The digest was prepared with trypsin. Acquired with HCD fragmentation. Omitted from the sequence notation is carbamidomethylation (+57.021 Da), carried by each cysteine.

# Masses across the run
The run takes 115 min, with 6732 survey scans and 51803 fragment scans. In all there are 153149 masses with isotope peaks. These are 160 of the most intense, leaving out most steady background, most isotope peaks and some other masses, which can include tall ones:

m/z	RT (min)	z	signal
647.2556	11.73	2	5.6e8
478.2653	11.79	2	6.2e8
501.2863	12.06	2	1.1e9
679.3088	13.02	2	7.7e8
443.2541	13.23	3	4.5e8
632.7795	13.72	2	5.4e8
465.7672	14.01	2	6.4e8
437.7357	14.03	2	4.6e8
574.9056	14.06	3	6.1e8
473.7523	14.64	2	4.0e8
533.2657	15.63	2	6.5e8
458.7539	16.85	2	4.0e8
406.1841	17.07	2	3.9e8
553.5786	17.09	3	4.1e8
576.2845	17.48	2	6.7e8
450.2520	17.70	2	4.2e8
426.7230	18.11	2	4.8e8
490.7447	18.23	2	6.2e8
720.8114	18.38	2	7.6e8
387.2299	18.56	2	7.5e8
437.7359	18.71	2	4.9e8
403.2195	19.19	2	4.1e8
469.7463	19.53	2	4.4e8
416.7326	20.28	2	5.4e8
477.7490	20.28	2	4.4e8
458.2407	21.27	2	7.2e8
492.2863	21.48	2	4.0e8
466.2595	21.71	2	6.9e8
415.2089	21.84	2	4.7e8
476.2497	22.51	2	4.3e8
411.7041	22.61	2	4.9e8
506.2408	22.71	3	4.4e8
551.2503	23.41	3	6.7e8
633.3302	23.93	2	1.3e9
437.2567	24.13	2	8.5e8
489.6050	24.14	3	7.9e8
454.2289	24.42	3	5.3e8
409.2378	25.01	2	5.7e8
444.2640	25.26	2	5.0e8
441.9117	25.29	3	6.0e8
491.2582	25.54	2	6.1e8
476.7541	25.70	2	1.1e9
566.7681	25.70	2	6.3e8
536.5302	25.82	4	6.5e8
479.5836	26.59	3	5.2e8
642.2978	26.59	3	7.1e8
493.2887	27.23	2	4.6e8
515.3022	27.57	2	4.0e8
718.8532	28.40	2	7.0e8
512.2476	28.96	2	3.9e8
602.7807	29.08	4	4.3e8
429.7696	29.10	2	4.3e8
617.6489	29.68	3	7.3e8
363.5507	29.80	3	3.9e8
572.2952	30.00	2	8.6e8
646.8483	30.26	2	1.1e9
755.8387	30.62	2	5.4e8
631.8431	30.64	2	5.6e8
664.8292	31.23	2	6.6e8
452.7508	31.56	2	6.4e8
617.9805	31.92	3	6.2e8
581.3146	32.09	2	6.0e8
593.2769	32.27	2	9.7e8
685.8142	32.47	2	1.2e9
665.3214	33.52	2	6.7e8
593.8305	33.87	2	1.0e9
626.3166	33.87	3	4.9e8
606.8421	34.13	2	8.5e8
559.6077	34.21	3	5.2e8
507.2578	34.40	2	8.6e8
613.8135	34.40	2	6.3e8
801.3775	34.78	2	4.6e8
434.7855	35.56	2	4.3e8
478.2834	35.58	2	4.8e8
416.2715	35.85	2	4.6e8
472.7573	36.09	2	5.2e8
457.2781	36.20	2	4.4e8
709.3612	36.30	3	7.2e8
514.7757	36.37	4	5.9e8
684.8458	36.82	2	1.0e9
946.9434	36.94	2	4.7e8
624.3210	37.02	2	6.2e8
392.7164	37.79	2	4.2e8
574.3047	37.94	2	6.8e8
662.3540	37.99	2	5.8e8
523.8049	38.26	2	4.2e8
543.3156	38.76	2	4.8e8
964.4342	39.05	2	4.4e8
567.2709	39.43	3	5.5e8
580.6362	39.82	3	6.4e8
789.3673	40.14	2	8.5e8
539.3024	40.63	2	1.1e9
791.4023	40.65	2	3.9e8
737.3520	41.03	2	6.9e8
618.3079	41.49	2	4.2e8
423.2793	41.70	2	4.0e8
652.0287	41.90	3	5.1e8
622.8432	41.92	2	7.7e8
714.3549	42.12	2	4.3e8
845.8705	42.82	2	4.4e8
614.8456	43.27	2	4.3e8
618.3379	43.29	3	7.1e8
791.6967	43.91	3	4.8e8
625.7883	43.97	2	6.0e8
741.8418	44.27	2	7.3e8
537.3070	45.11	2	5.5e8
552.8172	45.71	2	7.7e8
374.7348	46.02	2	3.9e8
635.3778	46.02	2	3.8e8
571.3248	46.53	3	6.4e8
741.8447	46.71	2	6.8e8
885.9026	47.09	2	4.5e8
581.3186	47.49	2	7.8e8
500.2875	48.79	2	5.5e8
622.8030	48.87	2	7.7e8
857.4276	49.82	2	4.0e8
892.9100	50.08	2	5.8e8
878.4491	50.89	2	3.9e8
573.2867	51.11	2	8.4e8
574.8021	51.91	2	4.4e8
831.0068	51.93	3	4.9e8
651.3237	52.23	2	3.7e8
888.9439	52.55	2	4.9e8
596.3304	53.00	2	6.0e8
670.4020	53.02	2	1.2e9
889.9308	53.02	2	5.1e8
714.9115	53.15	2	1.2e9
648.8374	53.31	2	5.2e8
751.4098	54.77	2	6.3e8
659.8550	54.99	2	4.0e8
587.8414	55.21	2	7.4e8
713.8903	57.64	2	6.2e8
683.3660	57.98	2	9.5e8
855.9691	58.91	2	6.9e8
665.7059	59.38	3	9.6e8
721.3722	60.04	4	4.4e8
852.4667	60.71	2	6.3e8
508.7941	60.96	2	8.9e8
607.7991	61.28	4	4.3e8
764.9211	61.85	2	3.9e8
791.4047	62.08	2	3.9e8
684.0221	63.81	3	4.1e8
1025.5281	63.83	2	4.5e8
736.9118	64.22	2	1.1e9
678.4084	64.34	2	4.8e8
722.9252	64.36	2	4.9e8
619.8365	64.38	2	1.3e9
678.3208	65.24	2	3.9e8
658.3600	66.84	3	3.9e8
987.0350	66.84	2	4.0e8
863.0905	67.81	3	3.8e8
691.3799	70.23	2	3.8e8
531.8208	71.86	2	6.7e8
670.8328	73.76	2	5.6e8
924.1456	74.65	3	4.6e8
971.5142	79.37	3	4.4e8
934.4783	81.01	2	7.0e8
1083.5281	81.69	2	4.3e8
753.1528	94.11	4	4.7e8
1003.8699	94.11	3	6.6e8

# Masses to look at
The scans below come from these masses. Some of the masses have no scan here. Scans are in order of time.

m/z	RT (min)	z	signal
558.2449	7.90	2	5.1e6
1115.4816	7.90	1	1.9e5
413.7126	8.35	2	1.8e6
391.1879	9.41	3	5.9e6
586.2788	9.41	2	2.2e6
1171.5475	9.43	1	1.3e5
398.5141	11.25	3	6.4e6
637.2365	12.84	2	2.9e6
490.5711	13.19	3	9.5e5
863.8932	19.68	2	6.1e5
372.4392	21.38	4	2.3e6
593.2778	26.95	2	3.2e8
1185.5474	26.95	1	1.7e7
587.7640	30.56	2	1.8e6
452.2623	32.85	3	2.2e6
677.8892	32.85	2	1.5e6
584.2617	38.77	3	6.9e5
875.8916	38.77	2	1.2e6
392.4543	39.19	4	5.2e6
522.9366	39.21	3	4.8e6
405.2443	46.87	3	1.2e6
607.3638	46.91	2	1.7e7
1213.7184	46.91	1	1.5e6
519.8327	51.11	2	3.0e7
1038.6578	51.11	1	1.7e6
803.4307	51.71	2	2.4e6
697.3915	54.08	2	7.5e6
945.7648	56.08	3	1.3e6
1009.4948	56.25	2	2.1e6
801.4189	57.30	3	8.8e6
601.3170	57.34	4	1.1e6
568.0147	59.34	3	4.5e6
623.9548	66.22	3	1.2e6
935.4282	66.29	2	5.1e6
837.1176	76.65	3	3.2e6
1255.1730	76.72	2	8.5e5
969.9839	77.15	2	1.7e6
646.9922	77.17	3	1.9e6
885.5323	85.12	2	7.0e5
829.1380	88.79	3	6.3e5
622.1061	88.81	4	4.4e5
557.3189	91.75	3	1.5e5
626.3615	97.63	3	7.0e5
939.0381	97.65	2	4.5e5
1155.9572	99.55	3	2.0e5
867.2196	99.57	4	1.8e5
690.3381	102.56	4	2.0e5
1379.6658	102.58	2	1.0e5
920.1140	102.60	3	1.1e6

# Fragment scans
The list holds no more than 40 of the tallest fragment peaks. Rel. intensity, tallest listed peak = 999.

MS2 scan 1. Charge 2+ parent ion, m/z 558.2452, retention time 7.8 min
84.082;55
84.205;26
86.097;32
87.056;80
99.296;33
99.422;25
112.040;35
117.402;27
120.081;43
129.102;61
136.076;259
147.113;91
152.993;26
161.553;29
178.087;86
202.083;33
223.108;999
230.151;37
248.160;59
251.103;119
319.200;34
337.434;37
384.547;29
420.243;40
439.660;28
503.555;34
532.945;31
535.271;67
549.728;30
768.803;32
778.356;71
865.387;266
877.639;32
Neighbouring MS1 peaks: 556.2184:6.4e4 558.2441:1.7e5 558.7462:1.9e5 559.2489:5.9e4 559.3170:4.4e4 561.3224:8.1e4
Suggested sequence: SYSNEDTATK
Estimated confidence: near certain
Peak labels: 147.113 -> y1 | 248.160 -> y2 | 319.200 -> y3 | 420.243 -> y4 | 535.271 -> y5 | 778.356 -> y7 | 865.387 -> y8 | 251.103 -> b2 | 129.102 -> y1-H2O | 230.151 -> y2-H2O | 223.108 -> a2 | 549.728 -> parent-NH3^2 | 202.083 -> internal SN | 84.082 -> K-NH3 immonium | 87.056 -> N immonium | 136.076 -> Y immonium

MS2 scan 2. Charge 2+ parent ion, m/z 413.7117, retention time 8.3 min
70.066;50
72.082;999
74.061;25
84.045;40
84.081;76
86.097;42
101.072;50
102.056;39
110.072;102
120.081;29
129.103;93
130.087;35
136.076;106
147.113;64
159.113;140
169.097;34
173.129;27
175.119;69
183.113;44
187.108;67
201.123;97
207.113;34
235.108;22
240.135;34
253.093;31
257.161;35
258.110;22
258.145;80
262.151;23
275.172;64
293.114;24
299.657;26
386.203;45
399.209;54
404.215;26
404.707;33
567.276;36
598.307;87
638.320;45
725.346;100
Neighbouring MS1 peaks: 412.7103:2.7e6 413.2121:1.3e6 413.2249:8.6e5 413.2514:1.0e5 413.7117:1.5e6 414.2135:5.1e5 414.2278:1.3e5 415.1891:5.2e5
Suggested sequence: EVAQHSR
Estimated confidence: toss-up
Peak labels: 175.119 -> y1 | 262.151 -> y2 | 399.209 -> y3 | 598.307 -> y5 | 299.657 -> y5^2 | 102.056 -> a1 | 201.123 -> a2 | 404.707 -> parent-H2O^2 | 72.082 -> V immonium | 84.045 -> E-H2O immonium | 101.072 -> Q immonium | 110.072 -> H immonium

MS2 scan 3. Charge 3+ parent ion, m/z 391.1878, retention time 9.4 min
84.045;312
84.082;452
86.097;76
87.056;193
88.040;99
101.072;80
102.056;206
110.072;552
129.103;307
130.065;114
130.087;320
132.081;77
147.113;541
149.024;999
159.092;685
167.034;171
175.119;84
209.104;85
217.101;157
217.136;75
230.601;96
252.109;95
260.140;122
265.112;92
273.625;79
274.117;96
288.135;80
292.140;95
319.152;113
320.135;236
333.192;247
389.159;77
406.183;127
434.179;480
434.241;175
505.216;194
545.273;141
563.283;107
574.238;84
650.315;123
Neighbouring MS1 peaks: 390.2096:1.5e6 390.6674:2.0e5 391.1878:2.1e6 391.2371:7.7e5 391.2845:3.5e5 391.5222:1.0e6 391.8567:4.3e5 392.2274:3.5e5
Suggested sequence: QAHNASETWK
Estimated confidence: near certain
Peak labels: 147.113 -> y1 | 333.192 -> y2 | 434.241 -> y3 | 563.283 -> y4 | 650.315 -> y5 | 129.103 -> y1-H2O | 130.087 -> y1-NH3 | 545.273 -> y4-H2O | 319.152 -> b3-H2O | 320.135 -> b3-NH3 | 434.179 -> b4-NH3 | 217.101 -> b4-H2O^2 | 505.216 -> b5-NH3 | 101.072 -> a1 | 209.104 -> internal AH | 252.109 -> internal HN | 260.140 -> internal TW-CO | 288.135 -> internal TW | 84.045 -> E-H2O immonium | 84.082 -> K-NH3 immonium | 87.056 -> N immonium | 102.056 -> E immonium | 110.072 -> H immonium | 159.092 -> W immonium

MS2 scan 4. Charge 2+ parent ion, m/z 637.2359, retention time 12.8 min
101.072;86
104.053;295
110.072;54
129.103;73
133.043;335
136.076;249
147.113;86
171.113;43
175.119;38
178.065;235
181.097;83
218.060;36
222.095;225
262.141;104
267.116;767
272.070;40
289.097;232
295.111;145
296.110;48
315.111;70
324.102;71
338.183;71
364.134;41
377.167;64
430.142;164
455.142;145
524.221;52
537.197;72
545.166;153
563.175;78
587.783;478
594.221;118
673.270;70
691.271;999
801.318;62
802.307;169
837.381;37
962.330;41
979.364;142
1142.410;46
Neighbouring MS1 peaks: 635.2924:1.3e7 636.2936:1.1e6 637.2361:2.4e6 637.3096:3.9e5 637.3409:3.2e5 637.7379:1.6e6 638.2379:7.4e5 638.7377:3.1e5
Suggested sequence: MYCQPGCDDK
Estimated confidence: near certain
Peak labels: 147.113 -> y1 | 262.141 -> y2 | 377.167 -> y3 | 537.197 -> y4 | 594.221 -> y5 | 691.271 -> y6 | 979.364 -> y8 | 295.111 -> b2 | 455.142 -> b3 | 129.103 -> y1-H2O | 289.097 -> y5-NH3^2 | 801.318 -> y7-H2O | 802.307 -> y7-NH3 | 962.330 -> y8-NH3 | 267.116 -> a2 | 218.060 -> internal GC | 315.111 -> internal PGC | 324.102 -> internal YC | 430.142 -> internal PGCD | 545.166 -> internal PGCDD | 101.072 -> Q immonium | 104.053 -> M immonium | 133.043 -> C(cam) immonium | 136.076 -> Y immonium

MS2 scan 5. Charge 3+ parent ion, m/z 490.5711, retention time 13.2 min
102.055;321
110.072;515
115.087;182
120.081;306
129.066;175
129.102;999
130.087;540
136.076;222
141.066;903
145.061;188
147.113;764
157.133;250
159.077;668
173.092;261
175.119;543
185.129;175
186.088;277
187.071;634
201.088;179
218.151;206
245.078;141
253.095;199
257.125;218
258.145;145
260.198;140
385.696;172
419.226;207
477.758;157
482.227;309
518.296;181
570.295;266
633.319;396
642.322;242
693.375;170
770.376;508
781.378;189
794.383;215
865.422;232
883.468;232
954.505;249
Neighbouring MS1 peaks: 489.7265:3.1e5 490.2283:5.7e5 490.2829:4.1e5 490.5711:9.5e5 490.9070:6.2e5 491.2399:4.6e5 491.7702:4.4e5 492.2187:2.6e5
Suggested sequence: ADGSGQAIHDVSGQK
Estimated confidence: near certain
Peak labels: 147.113 -> y1 | 419.226 -> y4 | 518.296 -> y5 | 633.319 -> y6 | 770.376 -> y7 | 385.696 -> y7^2 | 883.468 -> y8 | 954.505 -> y9 | 477.758 -> y9^2 | 570.295 -> y11^2 | 642.322 -> y13^2 | 187.071 -> b2 | 129.102 -> y1-H2O | 130.087 -> y1-NH3 | 258.145 -> y2-NH3 | 159.077 -> a2 | 145.061 -> internal GS | 157.133 -> internal AI-CO | 185.129 -> internal AI | 186.088 -> internal GQ | 253.095 -> internal HD | 257.125 -> internal GQA | 110.072 -> H immonium

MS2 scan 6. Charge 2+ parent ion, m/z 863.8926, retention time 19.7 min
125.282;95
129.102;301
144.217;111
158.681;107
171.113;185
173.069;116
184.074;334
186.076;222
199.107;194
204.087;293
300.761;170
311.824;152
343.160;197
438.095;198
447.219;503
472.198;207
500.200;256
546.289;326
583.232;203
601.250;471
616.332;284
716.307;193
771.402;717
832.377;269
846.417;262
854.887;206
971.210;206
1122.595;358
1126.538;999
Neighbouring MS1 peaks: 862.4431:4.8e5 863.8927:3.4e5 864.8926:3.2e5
Suggested sequence: TPGSEEPEEPQVGENK
Estimated confidence: very likely
Peak labels: 447.219 -> y4 | 546.289 -> y5 | 771.402 -> y7 | 1126.538 -> y10 | 199.107 -> b2 | 343.160 -> b4 | 472.198 -> b5 | 601.250 -> b6 | 129.102 -> y1-H2O | 583.232 -> b6-H2O | 171.113 -> a2 | 854.887 -> parent-H2O^2 | 500.200 -> internal PGSEE

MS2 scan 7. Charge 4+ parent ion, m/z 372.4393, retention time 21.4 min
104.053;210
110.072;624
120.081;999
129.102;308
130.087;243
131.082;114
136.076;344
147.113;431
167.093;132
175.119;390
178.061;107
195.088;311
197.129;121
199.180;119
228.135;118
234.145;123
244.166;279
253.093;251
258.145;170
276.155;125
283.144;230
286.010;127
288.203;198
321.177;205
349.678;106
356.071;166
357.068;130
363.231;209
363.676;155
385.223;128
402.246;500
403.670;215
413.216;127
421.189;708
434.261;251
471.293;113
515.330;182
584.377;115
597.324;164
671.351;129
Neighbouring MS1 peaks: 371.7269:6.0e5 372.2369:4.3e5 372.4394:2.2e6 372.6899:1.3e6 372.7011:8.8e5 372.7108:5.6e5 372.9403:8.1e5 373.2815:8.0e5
Suggested sequence: GHGHTVHDMINLR
Estimated confidence: near certain
Peak labels: 175.119 -> y1 | 288.203 -> y2 | 402.246 -> y3 | 515.330 -> y4 | 195.088 -> b2 | 363.676 -> b7^2 | 421.189 -> b8^2 | 385.223 -> y3-NH3 | 167.093 -> a2 | 104.053 -> M immonium | 110.072 -> H immonium

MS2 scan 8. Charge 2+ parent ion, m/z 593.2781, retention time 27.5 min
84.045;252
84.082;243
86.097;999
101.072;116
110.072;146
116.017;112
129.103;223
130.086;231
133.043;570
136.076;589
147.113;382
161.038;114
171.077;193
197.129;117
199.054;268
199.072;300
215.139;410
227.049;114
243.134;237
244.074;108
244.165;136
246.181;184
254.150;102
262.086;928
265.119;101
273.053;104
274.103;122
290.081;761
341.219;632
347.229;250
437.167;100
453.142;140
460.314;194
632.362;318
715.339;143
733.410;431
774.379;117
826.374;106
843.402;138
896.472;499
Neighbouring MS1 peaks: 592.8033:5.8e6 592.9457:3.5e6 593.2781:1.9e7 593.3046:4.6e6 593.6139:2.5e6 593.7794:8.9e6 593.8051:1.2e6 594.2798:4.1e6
Suggested sequence: CEYTGDLTVK
Estimated confidence: near certain
Peak labels: 147.113 -> y1 | 246.181 -> y2 | 347.229 -> y3 | 460.314 -> y4 | 632.362 -> y6 | 733.410 -> y7 | 896.472 -> y8 | 290.081 -> b2 | 453.142 -> b3 | 129.103 -> y1-H2O | 130.086 -> y1-NH3 | 133.043 -> a1 | 262.086 -> a2 | 197.129 -> internal LT-H2O | 215.139 -> internal LT | 265.119 -> internal YT | 274.103 -> internal TGD | 437.167 -> internal YTGD | 84.045 -> E-H2O immonium | 84.082 -> K-NH3 immonium | 86.097 -> L/I immonium | 136.076 -> Y immonium

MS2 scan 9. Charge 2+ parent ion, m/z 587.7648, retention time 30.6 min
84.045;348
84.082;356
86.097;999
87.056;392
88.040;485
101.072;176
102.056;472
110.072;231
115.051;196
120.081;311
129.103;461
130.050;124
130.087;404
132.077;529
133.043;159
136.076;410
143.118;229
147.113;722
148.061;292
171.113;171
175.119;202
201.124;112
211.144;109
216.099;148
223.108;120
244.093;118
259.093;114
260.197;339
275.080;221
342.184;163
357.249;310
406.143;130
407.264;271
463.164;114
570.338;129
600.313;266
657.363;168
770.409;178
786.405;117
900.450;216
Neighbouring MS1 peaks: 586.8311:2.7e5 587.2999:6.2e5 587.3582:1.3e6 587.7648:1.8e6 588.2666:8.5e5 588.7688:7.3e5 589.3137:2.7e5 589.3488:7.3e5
Suggested sequence: NCNESYFLK
Estimated confidence: near certain
Peak labels: 147.113 -> y1 | 260.197 -> y2 | 407.264 -> y3 | 570.338 -> y4 | 657.363 -> y5 | 786.405 -> y6 | 900.450 -> y7 | 275.080 -> b2 | 129.103 -> y1-H2O | 130.087 -> y1-NH3 | 87.056 -> a1 | 216.099 -> internal NE-CO | 244.093 -> internal NE | 84.045 -> E-H2O immonium | 84.082 -> K-NH3 immonium | 86.097 -> L/I immonium | 102.056 -> E immonium | 120.081 -> F immonium | 133.043 -> C(cam) immonium | 136.076 -> Y immonium

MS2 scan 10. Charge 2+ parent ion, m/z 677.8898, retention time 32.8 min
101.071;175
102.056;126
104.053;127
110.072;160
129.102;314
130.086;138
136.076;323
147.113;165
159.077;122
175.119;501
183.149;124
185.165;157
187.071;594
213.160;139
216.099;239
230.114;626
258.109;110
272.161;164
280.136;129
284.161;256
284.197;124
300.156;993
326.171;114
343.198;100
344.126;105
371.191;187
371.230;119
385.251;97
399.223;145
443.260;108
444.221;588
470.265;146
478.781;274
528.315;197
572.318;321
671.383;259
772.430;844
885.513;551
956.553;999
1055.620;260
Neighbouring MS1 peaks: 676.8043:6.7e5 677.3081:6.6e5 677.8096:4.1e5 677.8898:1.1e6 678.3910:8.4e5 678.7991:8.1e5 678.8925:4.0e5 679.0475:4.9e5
Suggested sequence: GELVALTVKPGDR
Estimated confidence: near certain
Peak labels: 175.119 -> y1 | 444.221 -> y4 | 572.318 -> y5 | 671.383 -> y6 | 772.430 -> y7 | 885.513 -> y8 | 443.260 -> y8^2 | 956.553 -> y9 | 478.781 -> y9^2 | 1055.620 -> y10 | 528.315 -> y10^2 | 187.071 -> b2 | 300.156 -> b3 | 399.223 -> b4 | 470.265 -> b5 | 159.077 -> a2 | 272.161 -> a3 | 371.230 -> a4 | 185.165 -> internal LV-CO | 213.160 -> internal LV | 284.197 -> internal LVA | 102.056 -> E immonium

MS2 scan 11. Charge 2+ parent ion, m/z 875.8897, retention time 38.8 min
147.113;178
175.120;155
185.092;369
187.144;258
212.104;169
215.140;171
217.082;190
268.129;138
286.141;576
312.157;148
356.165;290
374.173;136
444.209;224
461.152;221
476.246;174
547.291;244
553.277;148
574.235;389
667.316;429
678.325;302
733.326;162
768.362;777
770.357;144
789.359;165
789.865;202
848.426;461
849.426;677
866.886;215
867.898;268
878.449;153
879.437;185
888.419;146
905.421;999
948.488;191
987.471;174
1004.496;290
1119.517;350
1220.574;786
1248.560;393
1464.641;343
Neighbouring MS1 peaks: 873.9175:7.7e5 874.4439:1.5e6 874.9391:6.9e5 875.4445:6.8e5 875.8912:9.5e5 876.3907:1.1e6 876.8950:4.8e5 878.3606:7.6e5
Suggested sequence: [Acetyl]-MLSEEDVHTNSYAGR
Estimated confidence: near certain
Peak labels: 175.120 -> y1 | 553.277 -> y5 | 667.316 -> y6 | 768.362 -> y7 | 905.421 -> y8 | 1004.496 -> y9 | 1119.517 -> y10 | 1248.560 -> y11 | 1464.641 -> y13 | 789.359 -> y14^2 | 374.173 -> b3 | 444.209 -> y8-H2O^2 | 987.471 -> y9-NH3 | 356.165 -> b3-H2O | 866.886 -> parent-H2O^2 | 217.082 -> internal SE | 461.152 -> internal SEED | 789.865 -> y14^2+i

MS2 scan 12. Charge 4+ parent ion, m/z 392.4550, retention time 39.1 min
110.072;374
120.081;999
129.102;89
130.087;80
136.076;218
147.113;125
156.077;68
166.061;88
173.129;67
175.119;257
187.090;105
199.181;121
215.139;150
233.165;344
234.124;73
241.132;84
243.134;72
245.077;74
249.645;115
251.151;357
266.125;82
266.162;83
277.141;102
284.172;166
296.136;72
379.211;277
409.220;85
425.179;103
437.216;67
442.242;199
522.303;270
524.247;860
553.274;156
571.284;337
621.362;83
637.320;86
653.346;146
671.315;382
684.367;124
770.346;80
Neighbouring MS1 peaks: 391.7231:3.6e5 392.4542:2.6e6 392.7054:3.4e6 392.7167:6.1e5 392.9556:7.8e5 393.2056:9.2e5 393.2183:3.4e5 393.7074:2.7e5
Suggested sequence: IHQFDELIESAHK
Estimated confidence: near certain
Peak labels: 147.113 -> y1 | 284.172 -> y2 | 442.242 -> y4 | 571.284 -> y5 | 684.367 -> y6 | 251.151 -> b2 | 379.211 -> b3 | 770.346 -> b6 | 129.102 -> y1-H2O | 130.087 -> y1-NH3 | 266.162 -> y2-H2O | 553.274 -> y5-H2O | 277.141 -> y5-H2O^2 | 215.139 -> internal EL-CO | 243.134 -> internal EL | 245.077 -> internal DE | 266.125 -> internal HQ | 296.136 -> internal SAH | 425.179 -> internal ESAH | 110.072 -> H immonium | 120.081 -> F immonium

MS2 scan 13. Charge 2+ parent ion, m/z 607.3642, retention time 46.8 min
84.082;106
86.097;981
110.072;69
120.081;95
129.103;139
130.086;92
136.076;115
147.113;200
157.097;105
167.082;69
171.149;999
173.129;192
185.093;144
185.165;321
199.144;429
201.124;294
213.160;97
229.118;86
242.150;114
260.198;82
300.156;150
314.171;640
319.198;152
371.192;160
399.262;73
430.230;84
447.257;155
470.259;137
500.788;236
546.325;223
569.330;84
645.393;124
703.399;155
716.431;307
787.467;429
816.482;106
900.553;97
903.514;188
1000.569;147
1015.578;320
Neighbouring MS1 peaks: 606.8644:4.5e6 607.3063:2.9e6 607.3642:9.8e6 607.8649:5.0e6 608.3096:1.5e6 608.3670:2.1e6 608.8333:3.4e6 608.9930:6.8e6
Suggested sequence: VVDIAAVVQTAK
Estimated confidence: near certain
Peak labels: 147.113 -> y1 | 319.198 -> y3 | 447.257 -> y4 | 546.325 -> y5 | 645.393 -> y6 | 716.431 -> y7 | 787.467 -> y8 | 900.553 -> y9 | 1015.578 -> y10 | 199.144 -> b2 | 314.171 -> b3 | 569.330 -> b6 | 129.103 -> y1-H2O | 130.086 -> y1-NH3 | 201.124 -> y2-NH3 | 430.230 -> y4-NH3 | 171.149 -> a2 | 229.118 -> internal DI | 242.150 -> internal AAV | 300.156 -> internal DIA | 371.192 -> internal DIAA | 84.082 -> K-NH3 immonium | 86.097 -> L/I immonium
Apparently also in the isolation window: VLPSITNEVLK, 2+, precursor 606.87. Ions: 213.160 -> b2 | 260.198 -> y2 | 703.399 -> y6 | 816.482 -> y7 | 903.514 -> y8 | 1000.569 -> y9

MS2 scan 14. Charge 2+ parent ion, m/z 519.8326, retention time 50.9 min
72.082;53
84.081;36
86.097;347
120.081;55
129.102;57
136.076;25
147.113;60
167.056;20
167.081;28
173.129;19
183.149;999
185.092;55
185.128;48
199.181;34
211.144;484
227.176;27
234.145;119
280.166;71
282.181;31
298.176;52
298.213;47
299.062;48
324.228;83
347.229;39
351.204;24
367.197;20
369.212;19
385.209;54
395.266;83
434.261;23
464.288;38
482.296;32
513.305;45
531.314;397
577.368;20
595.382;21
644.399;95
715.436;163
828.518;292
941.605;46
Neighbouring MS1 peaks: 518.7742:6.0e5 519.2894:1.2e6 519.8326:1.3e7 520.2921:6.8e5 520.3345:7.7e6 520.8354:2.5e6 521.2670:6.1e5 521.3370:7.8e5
Suggested sequence: PIIALPSISK
Estimated confidence: near certain
Peak labels: 147.113 -> y1 | 234.145 -> y2 | 347.229 -> y3 | 434.261 -> y4 | 531.314 -> y5 | 644.399 -> y6 | 715.436 -> y7 | 828.518 -> y8 | 941.605 -> y9 | 211.144 -> b2 | 324.228 -> b3 | 395.266 -> b4 | 129.102 -> y1-H2O | 513.305 -> y5-H2O | 183.149 -> a2 | 167.081 -> internal PS-H2O | 185.092 -> internal PS | 185.128 -> internal IA | 199.181 -> internal II-CO | 227.176 -> internal II | 280.166 -> internal LPS-H2O | 282.181 -> internal ALP | 298.176 -> internal LPS | 298.213 -> internal IIA | 369.212 -> internal ALPS | 385.209 -> internal PSIS | 84.081 -> K-NH3 immonium | 86.097 -> L/I immonium

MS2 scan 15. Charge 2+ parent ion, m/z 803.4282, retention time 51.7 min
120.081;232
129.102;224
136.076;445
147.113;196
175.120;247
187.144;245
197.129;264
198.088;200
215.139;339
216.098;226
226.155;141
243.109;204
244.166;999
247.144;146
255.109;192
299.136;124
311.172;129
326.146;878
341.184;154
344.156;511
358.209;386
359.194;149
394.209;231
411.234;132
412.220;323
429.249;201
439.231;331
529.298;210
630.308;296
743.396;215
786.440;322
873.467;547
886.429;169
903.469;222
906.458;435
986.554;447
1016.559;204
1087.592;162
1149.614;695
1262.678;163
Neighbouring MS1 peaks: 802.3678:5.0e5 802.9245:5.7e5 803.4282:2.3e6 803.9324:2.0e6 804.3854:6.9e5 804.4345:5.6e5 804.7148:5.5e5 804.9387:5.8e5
Suggested sequence: AGNTIYLSGSLGLDPK
Estimated confidence: near certain
Peak labels: 147.113 -> y1 | 244.166 -> y2 | 359.194 -> y3 | 529.298 -> y5 | 786.440 -> y8 | 873.467 -> y9 | 986.554 -> y10 | 1149.614 -> y11 | 243.109 -> b3 | 344.156 -> b4 | 129.102 -> y1-H2O | 226.155 -> y2-H2O | 341.184 -> y3-H2O | 326.146 -> b4-H2O | 439.231 -> b5-H2O | 187.144 -> internal TI-CO | 197.129 -> internal TI-H2O | 198.088 -> internal NT-H2O | 215.139 -> internal TI | 216.098 -> internal NT | 136.076 -> Y immonium

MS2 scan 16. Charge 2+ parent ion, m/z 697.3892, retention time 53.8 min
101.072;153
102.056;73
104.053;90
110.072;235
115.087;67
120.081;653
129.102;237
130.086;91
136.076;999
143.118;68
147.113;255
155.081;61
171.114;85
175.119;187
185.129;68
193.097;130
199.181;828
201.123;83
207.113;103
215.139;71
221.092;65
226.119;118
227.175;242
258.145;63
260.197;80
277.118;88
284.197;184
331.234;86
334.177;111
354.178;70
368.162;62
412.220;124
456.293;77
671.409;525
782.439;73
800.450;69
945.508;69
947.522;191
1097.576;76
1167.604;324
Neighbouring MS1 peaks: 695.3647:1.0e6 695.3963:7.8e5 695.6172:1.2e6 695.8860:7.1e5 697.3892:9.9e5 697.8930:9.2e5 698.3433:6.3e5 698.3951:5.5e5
Suggested sequence: IIGYFEPGSVALK
Estimated confidence: near certain
Peak labels: 147.113 -> y1 | 260.197 -> y2 | 331.234 -> y3 | 671.409 -> y7 | 800.450 -> y8 | 947.522 -> y9 | 1167.604 -> y11 | 227.175 -> b2 | 284.197 -> b3 | 129.102 -> y1-H2O | 130.086 -> y1-NH3 | 782.439 -> y8-H2O | 199.181 -> a2 | 143.118 -> internal IG-CO | 155.081 -> internal PG | 171.114 -> internal IG | 185.129 -> internal AL | 193.097 -> internal GY-CO | 221.092 -> internal GY | 258.145 -> internal SVA | 277.118 -> internal FE | 334.177 -> internal IGY | 368.162 -> internal GYF | 412.220 -> internal PGSVA | 102.056 -> E immonium | 120.081 -> F immonium | 136.076 -> Y immonium

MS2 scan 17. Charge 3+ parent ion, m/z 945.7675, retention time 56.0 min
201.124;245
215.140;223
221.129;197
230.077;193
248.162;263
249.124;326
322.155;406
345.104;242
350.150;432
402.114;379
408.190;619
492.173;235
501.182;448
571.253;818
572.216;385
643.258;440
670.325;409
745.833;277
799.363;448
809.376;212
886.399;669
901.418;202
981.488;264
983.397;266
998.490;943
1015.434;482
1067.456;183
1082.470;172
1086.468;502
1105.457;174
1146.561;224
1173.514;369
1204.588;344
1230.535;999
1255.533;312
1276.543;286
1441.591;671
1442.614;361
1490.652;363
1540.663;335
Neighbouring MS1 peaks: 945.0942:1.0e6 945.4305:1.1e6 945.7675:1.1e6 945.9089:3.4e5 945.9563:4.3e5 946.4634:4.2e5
Suggested sequence: TLCSVHTSLFDNDLGSAESEVYCTK via the M+2 peak
Estimated confidence: near certain
Peak labels: 248.162 -> y2 | 408.190 -> y3 | 571.253 -> y4 | 670.325 -> y5 | 1015.434 -> y8 | 1086.468 -> y9 | 1173.514 -> y10 | 1230.535 -> y11 | 215.140 -> b2 | 799.363 -> b7 | 886.399 -> b8 | 1146.561 -> b10 | 1490.652 -> b13 | 745.833 -> b13^2 | 1082.470 -> b20^2 | 1441.591 -> y13-NH3 | 981.488 -> b9-H2O | 901.418 -> b17-NH3^2 | 201.124 -> internal SL | 230.077 -> internal DN | 345.104 -> internal DND | 492.173 -> internal FDND

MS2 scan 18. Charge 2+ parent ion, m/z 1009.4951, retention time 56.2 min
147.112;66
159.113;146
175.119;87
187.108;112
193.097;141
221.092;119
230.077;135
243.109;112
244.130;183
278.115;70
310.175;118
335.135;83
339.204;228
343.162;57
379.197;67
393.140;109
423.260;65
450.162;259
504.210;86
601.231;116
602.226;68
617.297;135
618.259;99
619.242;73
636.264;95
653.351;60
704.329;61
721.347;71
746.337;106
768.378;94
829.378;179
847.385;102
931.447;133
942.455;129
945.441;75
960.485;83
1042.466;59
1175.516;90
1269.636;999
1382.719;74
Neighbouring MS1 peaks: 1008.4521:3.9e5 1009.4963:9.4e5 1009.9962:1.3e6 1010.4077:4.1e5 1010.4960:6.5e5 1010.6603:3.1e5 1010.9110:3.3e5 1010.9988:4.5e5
Suggested sequence: no confident match

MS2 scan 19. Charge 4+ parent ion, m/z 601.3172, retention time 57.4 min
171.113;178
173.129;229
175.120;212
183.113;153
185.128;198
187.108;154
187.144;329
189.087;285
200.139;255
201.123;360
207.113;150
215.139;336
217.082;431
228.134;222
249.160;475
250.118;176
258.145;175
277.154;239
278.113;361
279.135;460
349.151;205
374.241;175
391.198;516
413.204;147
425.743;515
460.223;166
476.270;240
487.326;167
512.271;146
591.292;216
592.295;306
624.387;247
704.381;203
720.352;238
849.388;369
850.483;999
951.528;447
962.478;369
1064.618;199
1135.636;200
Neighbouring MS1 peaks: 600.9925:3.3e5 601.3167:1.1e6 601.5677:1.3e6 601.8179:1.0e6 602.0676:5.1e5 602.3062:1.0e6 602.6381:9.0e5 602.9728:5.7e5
Suggested sequence: LYNLSVDGQNYALTPEHLNIK
Estimated confidence: very likely
Peak labels: 374.241 -> y3 | 487.326 -> y4 | 624.387 -> y5 | 850.483 -> y7 | 425.743 -> y7^2 | 951.528 -> y8 | 476.270 -> y8^2 | 1064.618 -> y9 | 1135.636 -> y10 | 277.154 -> b2 | 391.198 -> b3 | 249.160 -> a2 | 349.151 -> internal NYA | 591.292 -> internal PEHLN

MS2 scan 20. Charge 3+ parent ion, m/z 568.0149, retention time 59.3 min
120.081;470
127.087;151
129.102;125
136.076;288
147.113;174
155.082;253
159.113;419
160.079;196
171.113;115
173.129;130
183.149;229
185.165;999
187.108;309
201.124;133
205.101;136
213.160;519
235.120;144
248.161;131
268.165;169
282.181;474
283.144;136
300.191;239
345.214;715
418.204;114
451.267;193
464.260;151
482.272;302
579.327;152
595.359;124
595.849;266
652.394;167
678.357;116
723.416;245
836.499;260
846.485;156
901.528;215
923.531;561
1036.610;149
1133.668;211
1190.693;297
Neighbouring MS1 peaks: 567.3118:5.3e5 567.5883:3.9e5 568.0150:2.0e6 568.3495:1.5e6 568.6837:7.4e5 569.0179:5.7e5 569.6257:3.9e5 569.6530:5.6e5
Suggested sequence: VLSVLGPLSIQIHPTK
Estimated confidence: near certain
Peak labels: 147.113 -> y1 | 248.161 -> y2 | 345.214 -> y3 | 482.272 -> y4 | 595.359 -> y5 | 723.416 -> y6 | 836.499 -> y7 | 923.531 -> y8 | 1036.610 -> y9 | 1133.668 -> y10 | 1190.693 -> y11 | 595.849 -> y11^2 | 652.394 -> y12^2 | 213.160 -> b2 | 300.191 -> b3 | 129.102 -> y1-H2O | 464.260 -> y4-H2O | 282.181 -> b3-H2O | 185.165 -> a2 | 127.087 -> internal GP-CO | 155.082 -> internal GP | 159.113 -> internal SV-CO | 171.113 -> internal LG | 173.129 -> internal LS-CO | 187.108 -> internal SV | 201.124 -> internal LS | 235.120 -> internal HP | 268.165 -> internal LGP

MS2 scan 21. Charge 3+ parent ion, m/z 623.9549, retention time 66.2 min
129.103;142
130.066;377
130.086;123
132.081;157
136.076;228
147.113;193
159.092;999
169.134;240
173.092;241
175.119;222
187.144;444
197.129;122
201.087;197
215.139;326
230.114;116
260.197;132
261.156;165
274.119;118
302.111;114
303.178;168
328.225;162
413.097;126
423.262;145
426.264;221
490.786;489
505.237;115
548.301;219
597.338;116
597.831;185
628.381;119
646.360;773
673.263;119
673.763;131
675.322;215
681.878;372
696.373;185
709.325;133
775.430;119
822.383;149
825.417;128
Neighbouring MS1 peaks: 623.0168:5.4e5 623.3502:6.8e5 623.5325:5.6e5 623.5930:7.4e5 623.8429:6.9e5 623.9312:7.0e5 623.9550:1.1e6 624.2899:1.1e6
Suggested sequence: AEWTQWDQESWYLK
Estimated confidence: very likely
Peak labels: 147.113 -> y1 | 260.197 -> y2 | 423.262 -> y3 | 696.373 -> y5 | 825.417 -> y6 | 201.087 -> b2 | 129.103 -> y1-H2O | 130.086 -> y1-NH3 | 173.092 -> a2 | 136.076 -> Y immonium | 159.092 -> W immonium

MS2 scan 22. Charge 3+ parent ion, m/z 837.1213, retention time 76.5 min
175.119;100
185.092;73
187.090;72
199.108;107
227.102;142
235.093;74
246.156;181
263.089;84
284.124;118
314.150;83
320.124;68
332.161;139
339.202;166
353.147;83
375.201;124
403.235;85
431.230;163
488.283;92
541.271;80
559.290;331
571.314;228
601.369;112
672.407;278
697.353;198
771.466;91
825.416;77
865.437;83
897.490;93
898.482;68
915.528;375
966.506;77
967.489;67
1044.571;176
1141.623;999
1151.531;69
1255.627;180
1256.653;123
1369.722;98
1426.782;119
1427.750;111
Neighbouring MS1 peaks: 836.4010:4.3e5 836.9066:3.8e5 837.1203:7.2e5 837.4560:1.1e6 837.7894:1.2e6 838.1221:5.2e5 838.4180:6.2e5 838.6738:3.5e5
Suggested sequence: PSFVQPLQSVGDLPEGSVALLEAR
Estimated confidence: near certain
Peak labels: 175.119 -> y1 | 246.156 -> y2 | 375.201 -> y3 | 488.283 -> y4 | 601.369 -> y5 | 672.407 -> y6 | 771.466 -> y7 | 915.528 -> y9 | 1044.571 -> y10 | 1141.623 -> y11 | 571.314 -> y11^2 | 1369.722 -> y13 | 185.092 -> b2 | 332.161 -> b3 | 431.230 -> b4 | 559.290 -> b5 | 897.490 -> b8 | 1255.627 -> b12 | 314.150 -> b3-H2O | 541.271 -> b5-H2O | 966.506 -> b9-H2O | 967.489 -> b9-NH3 | 403.235 -> a4 | 199.108 -> internal PE-CO | 227.102 -> internal PE | 284.124 -> internal PEG | 339.202 -> internal QPL

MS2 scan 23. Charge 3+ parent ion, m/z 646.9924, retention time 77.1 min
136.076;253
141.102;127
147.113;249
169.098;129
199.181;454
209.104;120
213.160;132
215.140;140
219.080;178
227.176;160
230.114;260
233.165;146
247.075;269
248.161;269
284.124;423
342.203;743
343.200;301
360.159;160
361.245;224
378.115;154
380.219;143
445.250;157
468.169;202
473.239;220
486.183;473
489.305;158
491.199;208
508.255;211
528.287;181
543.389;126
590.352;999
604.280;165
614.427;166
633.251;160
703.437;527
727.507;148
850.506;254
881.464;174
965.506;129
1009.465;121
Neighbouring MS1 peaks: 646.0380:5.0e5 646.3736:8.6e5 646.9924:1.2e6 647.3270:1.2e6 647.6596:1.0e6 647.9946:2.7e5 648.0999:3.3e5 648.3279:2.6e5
Suggested sequence: LIDMMPADSDFITQLTK
Estimated confidence: near certain
Peak labels: 147.113 -> y1 | 248.161 -> y2 | 361.245 -> y3 | 489.305 -> y4 | 590.352 -> y5 | 703.437 -> y6 | 850.506 -> y7 | 227.176 -> b2 | 342.203 -> b3 | 473.239 -> b4 | 604.280 -> b5 | 199.181 -> a2 | 445.250 -> a4 | 141.102 -> internal PA-CO | 169.098 -> internal PA | 215.140 -> internal IT | 219.080 -> internal DM-CO | 230.114 -> internal TQ | 247.075 -> internal DM | 284.124 -> internal PAD | 343.200 -> internal ITQ | 360.159 -> internal IDM | 378.115 -> internal DMM | 486.183 -> internal PADSD | 491.199 -> internal IDMM | 633.251 -> internal PADSDF
Apparently also in the isolation window: AHVEAPTTASMLLAGLLLK, 3+, precursor 646.04. Ions: 209.104 -> b2 | 508.255 -> b5 | 543.389 -> y5 | 614.427 -> y6 | 727.507 -> y7

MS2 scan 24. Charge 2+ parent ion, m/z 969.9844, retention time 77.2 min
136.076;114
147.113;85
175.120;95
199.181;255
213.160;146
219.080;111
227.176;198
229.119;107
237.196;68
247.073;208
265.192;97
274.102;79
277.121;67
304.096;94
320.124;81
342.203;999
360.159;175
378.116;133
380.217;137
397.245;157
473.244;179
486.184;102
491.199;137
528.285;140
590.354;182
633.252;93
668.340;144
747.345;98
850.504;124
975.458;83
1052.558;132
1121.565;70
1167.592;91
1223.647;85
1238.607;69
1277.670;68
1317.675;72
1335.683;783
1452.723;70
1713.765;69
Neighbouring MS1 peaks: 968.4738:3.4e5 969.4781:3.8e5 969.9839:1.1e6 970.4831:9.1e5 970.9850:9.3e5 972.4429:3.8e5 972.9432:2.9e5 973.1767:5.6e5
The same neutral mass as scan 23, at another charge and at about the same time. The peaks in common include that scan's b2, b3, b4, y1, y5 and y7.
Suggested sequence: LIDMMPADSDFITQLTK
Estimated confidence: near certain
Peak labels: 147.113 -> y1 | 590.354 -> y5 | 850.504 -> y7 | 1052.558 -> y9 | 1167.592 -> y10 | 1335.683 -> y12 | 668.340 -> y12^2 | 227.176 -> b2 | 342.203 -> b3 | 473.244 -> b4 | 1317.675 -> y12-H2O | 199.181 -> a2 | 219.080 -> internal DM-CO | 229.119 -> internal ID | 247.073 -> internal DM | 274.102 -> internal ADS | 360.159 -> internal IDM | 378.116 -> internal DMM | 486.184 -> internal PADSD | 491.199 -> internal IDMM | 633.252 -> internal PADSDF

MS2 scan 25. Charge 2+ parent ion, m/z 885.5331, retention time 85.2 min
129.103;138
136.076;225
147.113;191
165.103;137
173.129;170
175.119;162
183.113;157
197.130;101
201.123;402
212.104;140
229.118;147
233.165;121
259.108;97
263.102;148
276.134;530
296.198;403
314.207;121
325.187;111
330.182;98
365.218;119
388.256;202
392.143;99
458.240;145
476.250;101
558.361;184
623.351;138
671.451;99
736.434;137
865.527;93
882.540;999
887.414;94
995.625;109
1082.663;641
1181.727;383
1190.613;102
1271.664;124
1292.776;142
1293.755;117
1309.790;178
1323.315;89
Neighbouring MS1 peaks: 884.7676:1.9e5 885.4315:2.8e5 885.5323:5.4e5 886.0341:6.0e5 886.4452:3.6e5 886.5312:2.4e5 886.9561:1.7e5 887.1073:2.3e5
Suggested sequence: ISIFQVSLPNLGLGALK
Estimated confidence: near certain
Peak labels: 147.113 -> y1 | 388.256 -> y4 | 558.361 -> y6 | 671.451 -> y7 | 882.540 -> y9 | 995.625 -> y10 | 1082.663 -> y11 | 1181.727 -> y12 | 1309.790 -> y13 | 201.123 -> b2 | 314.207 -> b3 | 129.103 -> y1-H2O | 183.113 -> b2-H2O | 296.198 -> b3-H2O | 173.129 -> a2 | 212.104 -> internal PN | 276.134 -> internal FQ | 325.187 -> internal LPN | 476.250 -> internal SIFQ

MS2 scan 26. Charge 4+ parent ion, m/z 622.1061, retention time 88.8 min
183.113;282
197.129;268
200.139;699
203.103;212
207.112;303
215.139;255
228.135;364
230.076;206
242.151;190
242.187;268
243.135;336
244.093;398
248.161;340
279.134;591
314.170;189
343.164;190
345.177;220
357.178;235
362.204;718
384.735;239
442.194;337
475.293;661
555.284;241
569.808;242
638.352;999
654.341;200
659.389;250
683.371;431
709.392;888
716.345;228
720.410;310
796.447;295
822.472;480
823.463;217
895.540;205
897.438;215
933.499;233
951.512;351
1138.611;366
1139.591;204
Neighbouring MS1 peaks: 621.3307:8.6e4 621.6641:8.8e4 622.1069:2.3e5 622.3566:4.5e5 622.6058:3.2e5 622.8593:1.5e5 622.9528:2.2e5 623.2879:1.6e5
Suggested sequence: LKPTNELVENLVAIELAYINTK
Estimated confidence: near certain
Peak labels: 248.161 -> y2 | 362.204 -> y3 | 475.293 -> y4 | 638.352 -> y5 | 709.392 -> y6 | 822.472 -> y7 | 951.512 -> y8 | 242.187 -> b2 | 683.371 -> b6 | 796.447 -> b7 | 895.540 -> b8 | 1138.611 -> b10 | 569.808 -> b10^2 | 345.177 -> y3-NH3 | 933.499 -> y8-H2O | 823.463 -> b15-H2O^2 | 200.139 -> internal NL-CO | 215.139 -> internal EL-CO | 228.135 -> internal NL | 243.135 -> internal EL | 244.093 -> internal NE | 314.170 -> internal AIE | 343.164 -> internal VEN | 357.178 -> internal NEL | 442.194 -> internal PTNE

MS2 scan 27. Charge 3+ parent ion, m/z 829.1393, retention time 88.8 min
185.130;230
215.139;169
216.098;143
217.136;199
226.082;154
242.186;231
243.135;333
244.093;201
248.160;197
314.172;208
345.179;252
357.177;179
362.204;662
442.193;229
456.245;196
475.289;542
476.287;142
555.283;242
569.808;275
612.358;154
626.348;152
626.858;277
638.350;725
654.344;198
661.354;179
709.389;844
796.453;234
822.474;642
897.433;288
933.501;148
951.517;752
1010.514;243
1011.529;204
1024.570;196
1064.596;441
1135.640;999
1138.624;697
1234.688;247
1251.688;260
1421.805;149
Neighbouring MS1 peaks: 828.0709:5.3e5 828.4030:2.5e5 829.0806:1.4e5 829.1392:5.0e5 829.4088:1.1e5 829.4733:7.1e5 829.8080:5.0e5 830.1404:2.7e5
Same neutral mass as scan 26, at another charge and at about the same time. Shared peaks include scan 26's b10^2, y2, y3, y4, y5, y6, y7 and y8.
Suggested sequence: LKPTNELVENLVAIELAYINTK
Estimated confidence: near certain
Peak labels: 248.160 -> y2 | 362.204 -> y3 | 475.289 -> y4 | 638.350 -> y5 | 709.389 -> y6 | 822.474 -> y7 | 951.517 -> y8 | 1064.596 -> y9 | 1135.640 -> y10 | 1234.688 -> y11 | 242.186 -> b2 | 796.453 -> b7 | 1024.570 -> b9 | 1138.624 -> b10 | 569.808 -> b10^2 | 1251.688 -> b11 | 626.348 -> b11^2 | 1421.805 -> b13 | 345.179 -> y3-NH3 | 933.501 -> y8-H2O | 185.130 -> internal AI | 215.139 -> internal EL-CO | 216.098 -> internal TN | 226.082 -> internal NE-H2O | 243.135 -> internal EL | 244.093 -> internal NE | 314.172 -> internal AIE | 357.177 -> internal NEL | 442.193 -> internal PTNE | 456.245 -> internal NELV | 654.344 -> internal PTNELV

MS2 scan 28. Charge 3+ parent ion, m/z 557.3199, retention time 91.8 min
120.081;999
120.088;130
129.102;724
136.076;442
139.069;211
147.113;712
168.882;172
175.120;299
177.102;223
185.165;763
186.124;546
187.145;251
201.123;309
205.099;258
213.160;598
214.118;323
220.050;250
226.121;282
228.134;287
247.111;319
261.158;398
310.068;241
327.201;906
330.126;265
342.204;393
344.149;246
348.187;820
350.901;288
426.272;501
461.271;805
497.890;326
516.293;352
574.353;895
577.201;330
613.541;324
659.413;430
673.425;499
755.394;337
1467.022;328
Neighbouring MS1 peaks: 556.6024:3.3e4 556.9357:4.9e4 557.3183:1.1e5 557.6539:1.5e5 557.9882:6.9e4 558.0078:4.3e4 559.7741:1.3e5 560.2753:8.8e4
Suggested sequence: VLNVVDDIEVLLSNK
Estimated confidence: near certain
Peak labels: 147.113 -> y1 | 261.158 -> y2 | 348.187 -> y3 | 461.271 -> y4 | 574.353 -> y5 | 673.425 -> y6 | 213.160 -> b2 | 327.201 -> b3 | 426.272 -> b4 | 755.394 -> b7 | 129.102 -> y1-H2O | 185.165 -> a2 | 186.124 -> internal NV-CO | 201.123 -> internal LS | 214.118 -> internal NV | 228.134 -> internal LN | 342.204 -> internal IEV

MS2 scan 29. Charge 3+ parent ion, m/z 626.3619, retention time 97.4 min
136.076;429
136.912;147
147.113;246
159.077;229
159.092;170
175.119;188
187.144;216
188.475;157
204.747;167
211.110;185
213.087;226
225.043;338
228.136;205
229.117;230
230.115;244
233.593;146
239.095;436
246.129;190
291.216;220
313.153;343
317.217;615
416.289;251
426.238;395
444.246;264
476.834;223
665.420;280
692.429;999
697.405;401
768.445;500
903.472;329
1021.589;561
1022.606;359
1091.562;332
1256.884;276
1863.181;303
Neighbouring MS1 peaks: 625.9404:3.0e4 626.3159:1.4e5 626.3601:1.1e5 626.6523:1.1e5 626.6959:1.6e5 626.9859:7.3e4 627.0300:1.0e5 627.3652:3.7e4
Suggested sequence: TGATIIDAIDTLYLVGLK
Estimated confidence: very likely
Peak labels: 147.113 -> y1 | 317.217 -> y3 | 416.289 -> y4 | 692.429 -> y6 | 1021.589 -> y9 | 159.077 -> b2 | 230.115 -> b3 | 444.246 -> b5 | 313.153 -> b4-H2O | 426.238 -> b5-H2O | 229.117 -> internal ID | 136.076 -> Y immonium

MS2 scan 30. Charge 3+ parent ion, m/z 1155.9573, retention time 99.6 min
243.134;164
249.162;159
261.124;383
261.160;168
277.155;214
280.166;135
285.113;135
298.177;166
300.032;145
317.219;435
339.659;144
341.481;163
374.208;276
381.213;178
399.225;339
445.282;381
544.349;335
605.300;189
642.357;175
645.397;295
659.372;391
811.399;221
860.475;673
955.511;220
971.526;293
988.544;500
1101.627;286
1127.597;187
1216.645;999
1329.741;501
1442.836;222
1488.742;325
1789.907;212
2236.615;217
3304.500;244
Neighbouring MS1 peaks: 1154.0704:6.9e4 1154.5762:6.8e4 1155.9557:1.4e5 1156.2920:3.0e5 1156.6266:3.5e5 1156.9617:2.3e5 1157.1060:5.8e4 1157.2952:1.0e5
Suggested sequence: IFPSITPEELSATTPYLYLLDIQSQTVQGLK
Estimated confidence: very likely
Peak labels: 317.219 -> y3 | 445.282 -> y4 | 544.349 -> y5 | 645.397 -> y6 | 860.475 -> y8 | 988.544 -> y9 | 1101.627 -> y10 | 1216.645 -> y11 | 1329.741 -> y12 | 1442.836 -> y13 | 261.160 -> b2 | 659.372 -> b6 | 1127.597 -> b10 | 971.526 -> y9-NH3 | 243.134 -> internal EL | 249.162 -> internal YL-CO | 261.124 -> internal PY | 277.155 -> internal YL | 280.166 -> internal PSI-H2O | 298.177 -> internal PSI | 374.208 -> internal PYL | 399.225 -> internal PSIT

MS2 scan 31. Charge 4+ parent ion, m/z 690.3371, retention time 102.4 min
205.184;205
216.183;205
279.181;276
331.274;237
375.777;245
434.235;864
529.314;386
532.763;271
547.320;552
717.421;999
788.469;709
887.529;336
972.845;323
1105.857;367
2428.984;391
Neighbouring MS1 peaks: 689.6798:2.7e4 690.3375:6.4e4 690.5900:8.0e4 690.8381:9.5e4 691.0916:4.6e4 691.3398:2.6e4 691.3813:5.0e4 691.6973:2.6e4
Suggested sequence: GEYCMFNDDIQGTAAVVVAGLLASTR
Estimated confidence: toss-up
Peak labels: 434.235 -> y4 | 547.320 -> y5 | 717.421 -> y7 | 788.469 -> y8 | 887.529 -> y9 | 529.314 -> y5-H2O

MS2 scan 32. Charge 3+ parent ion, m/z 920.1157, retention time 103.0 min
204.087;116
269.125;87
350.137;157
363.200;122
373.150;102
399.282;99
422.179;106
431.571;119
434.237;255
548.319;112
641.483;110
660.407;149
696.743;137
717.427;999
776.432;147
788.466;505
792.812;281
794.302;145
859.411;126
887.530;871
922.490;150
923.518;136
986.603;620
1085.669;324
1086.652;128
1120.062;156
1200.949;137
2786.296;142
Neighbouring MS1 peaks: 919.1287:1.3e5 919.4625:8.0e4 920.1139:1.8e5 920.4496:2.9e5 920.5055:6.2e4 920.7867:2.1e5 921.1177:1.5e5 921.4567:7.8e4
Suggested sequence: GEYCMFNDDIQGTAAVVVAGLLASTR
Estimated confidence: very likely
Peak labels: 363.200 -> y3 | 434.237 -> y4 | 660.407 -> y6 | 717.427 -> y7 | 788.466 -> y8 | 887.530 -> y9 | 986.603 -> y10 | 1085.669 -> y11 | 350.137 -> b3

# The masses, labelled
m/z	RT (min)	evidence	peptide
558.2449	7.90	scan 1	SYSNEDTATK
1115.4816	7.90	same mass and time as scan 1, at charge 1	SYSNEDTATK
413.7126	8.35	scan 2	EVAQHSR (only a guess)
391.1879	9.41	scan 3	QAHNASETWK
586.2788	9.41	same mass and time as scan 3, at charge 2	QAHNASETWK
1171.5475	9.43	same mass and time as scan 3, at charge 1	QAHNASETWK
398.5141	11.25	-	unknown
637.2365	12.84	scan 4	MYCQPGCDDK
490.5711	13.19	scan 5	ADGSGQAIHDVSGQK
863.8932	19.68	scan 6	TPGSEEPEEPQVGENK
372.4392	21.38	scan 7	GHGHTVHDMINLR
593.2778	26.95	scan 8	CEYTGDLTVK
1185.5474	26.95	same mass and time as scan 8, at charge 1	CEYTGDLTVK
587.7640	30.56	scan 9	NCNESYFLK
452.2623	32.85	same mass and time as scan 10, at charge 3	GELVALTVKPGDR
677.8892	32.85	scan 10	GELVALTVKPGDR
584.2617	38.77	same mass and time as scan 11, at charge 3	[Acetyl]-MLSEEDVHTNSYAGR
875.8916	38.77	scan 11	[Acetyl]-MLSEEDVHTNSYAGR
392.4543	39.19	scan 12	IHQFDELIESAHK
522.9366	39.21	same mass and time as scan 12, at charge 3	IHQFDELIESAHK
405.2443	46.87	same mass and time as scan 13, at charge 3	VVDIAAVVQTAK
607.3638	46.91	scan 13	VVDIAAVVQTAK
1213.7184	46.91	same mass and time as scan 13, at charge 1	VVDIAAVVQTAK
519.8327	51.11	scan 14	PIIALPSISK
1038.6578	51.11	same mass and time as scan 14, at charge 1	PIIALPSISK
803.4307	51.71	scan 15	AGNTIYLSGSLGLDPK
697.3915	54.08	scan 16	IIGYFEPGSVALK
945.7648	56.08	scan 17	TLCSVHTSLFDNDLGSAESEVYCTK via the M+2 peak
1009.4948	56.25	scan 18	unknown
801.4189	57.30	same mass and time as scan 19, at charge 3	LYNLSVDGQNYALTPEHLNIK
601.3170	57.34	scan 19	LYNLSVDGQNYALTPEHLNIK
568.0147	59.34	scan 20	VLSVLGPLSIQIHPTK
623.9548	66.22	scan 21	AEWTQWDQESWYLK
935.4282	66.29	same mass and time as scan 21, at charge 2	AEWTQWDQESWYLK
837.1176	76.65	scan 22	PSFVQPLQSVGDLPEGSVALLEAR
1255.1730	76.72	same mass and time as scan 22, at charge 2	PSFVQPLQSVGDLPEGSVALLEAR
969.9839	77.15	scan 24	LIDMMPADSDFITQLTK
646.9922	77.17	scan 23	LIDMMPADSDFITQLTK
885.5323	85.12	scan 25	ISIFQVSLPNLGLGALK
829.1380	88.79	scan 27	LKPTNELVENLVAIELAYINTK
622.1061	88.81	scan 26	LKPTNELVENLVAIELAYINTK
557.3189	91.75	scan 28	VLNVVDDIEVLLSNK
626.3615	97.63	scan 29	TGATIIDAIDTLYLVGLK
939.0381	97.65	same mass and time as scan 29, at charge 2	TGATIIDAIDTLYLVGLK
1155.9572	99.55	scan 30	IFPSITPEELSATTPYLYLLDIQSQTVQGLK
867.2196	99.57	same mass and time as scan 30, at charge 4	IFPSITPEELSATTPYLYLLDIQSQTVQGLK
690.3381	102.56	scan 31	GEYCMFNDDIQGTAAVVVAGLLASTR (uncertain)
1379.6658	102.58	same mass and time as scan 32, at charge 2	GEYCMFNDDIQGTAAVVVAGLLASTR
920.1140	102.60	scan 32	GEYCMFNDDIQGTAAVVVAGLLASTR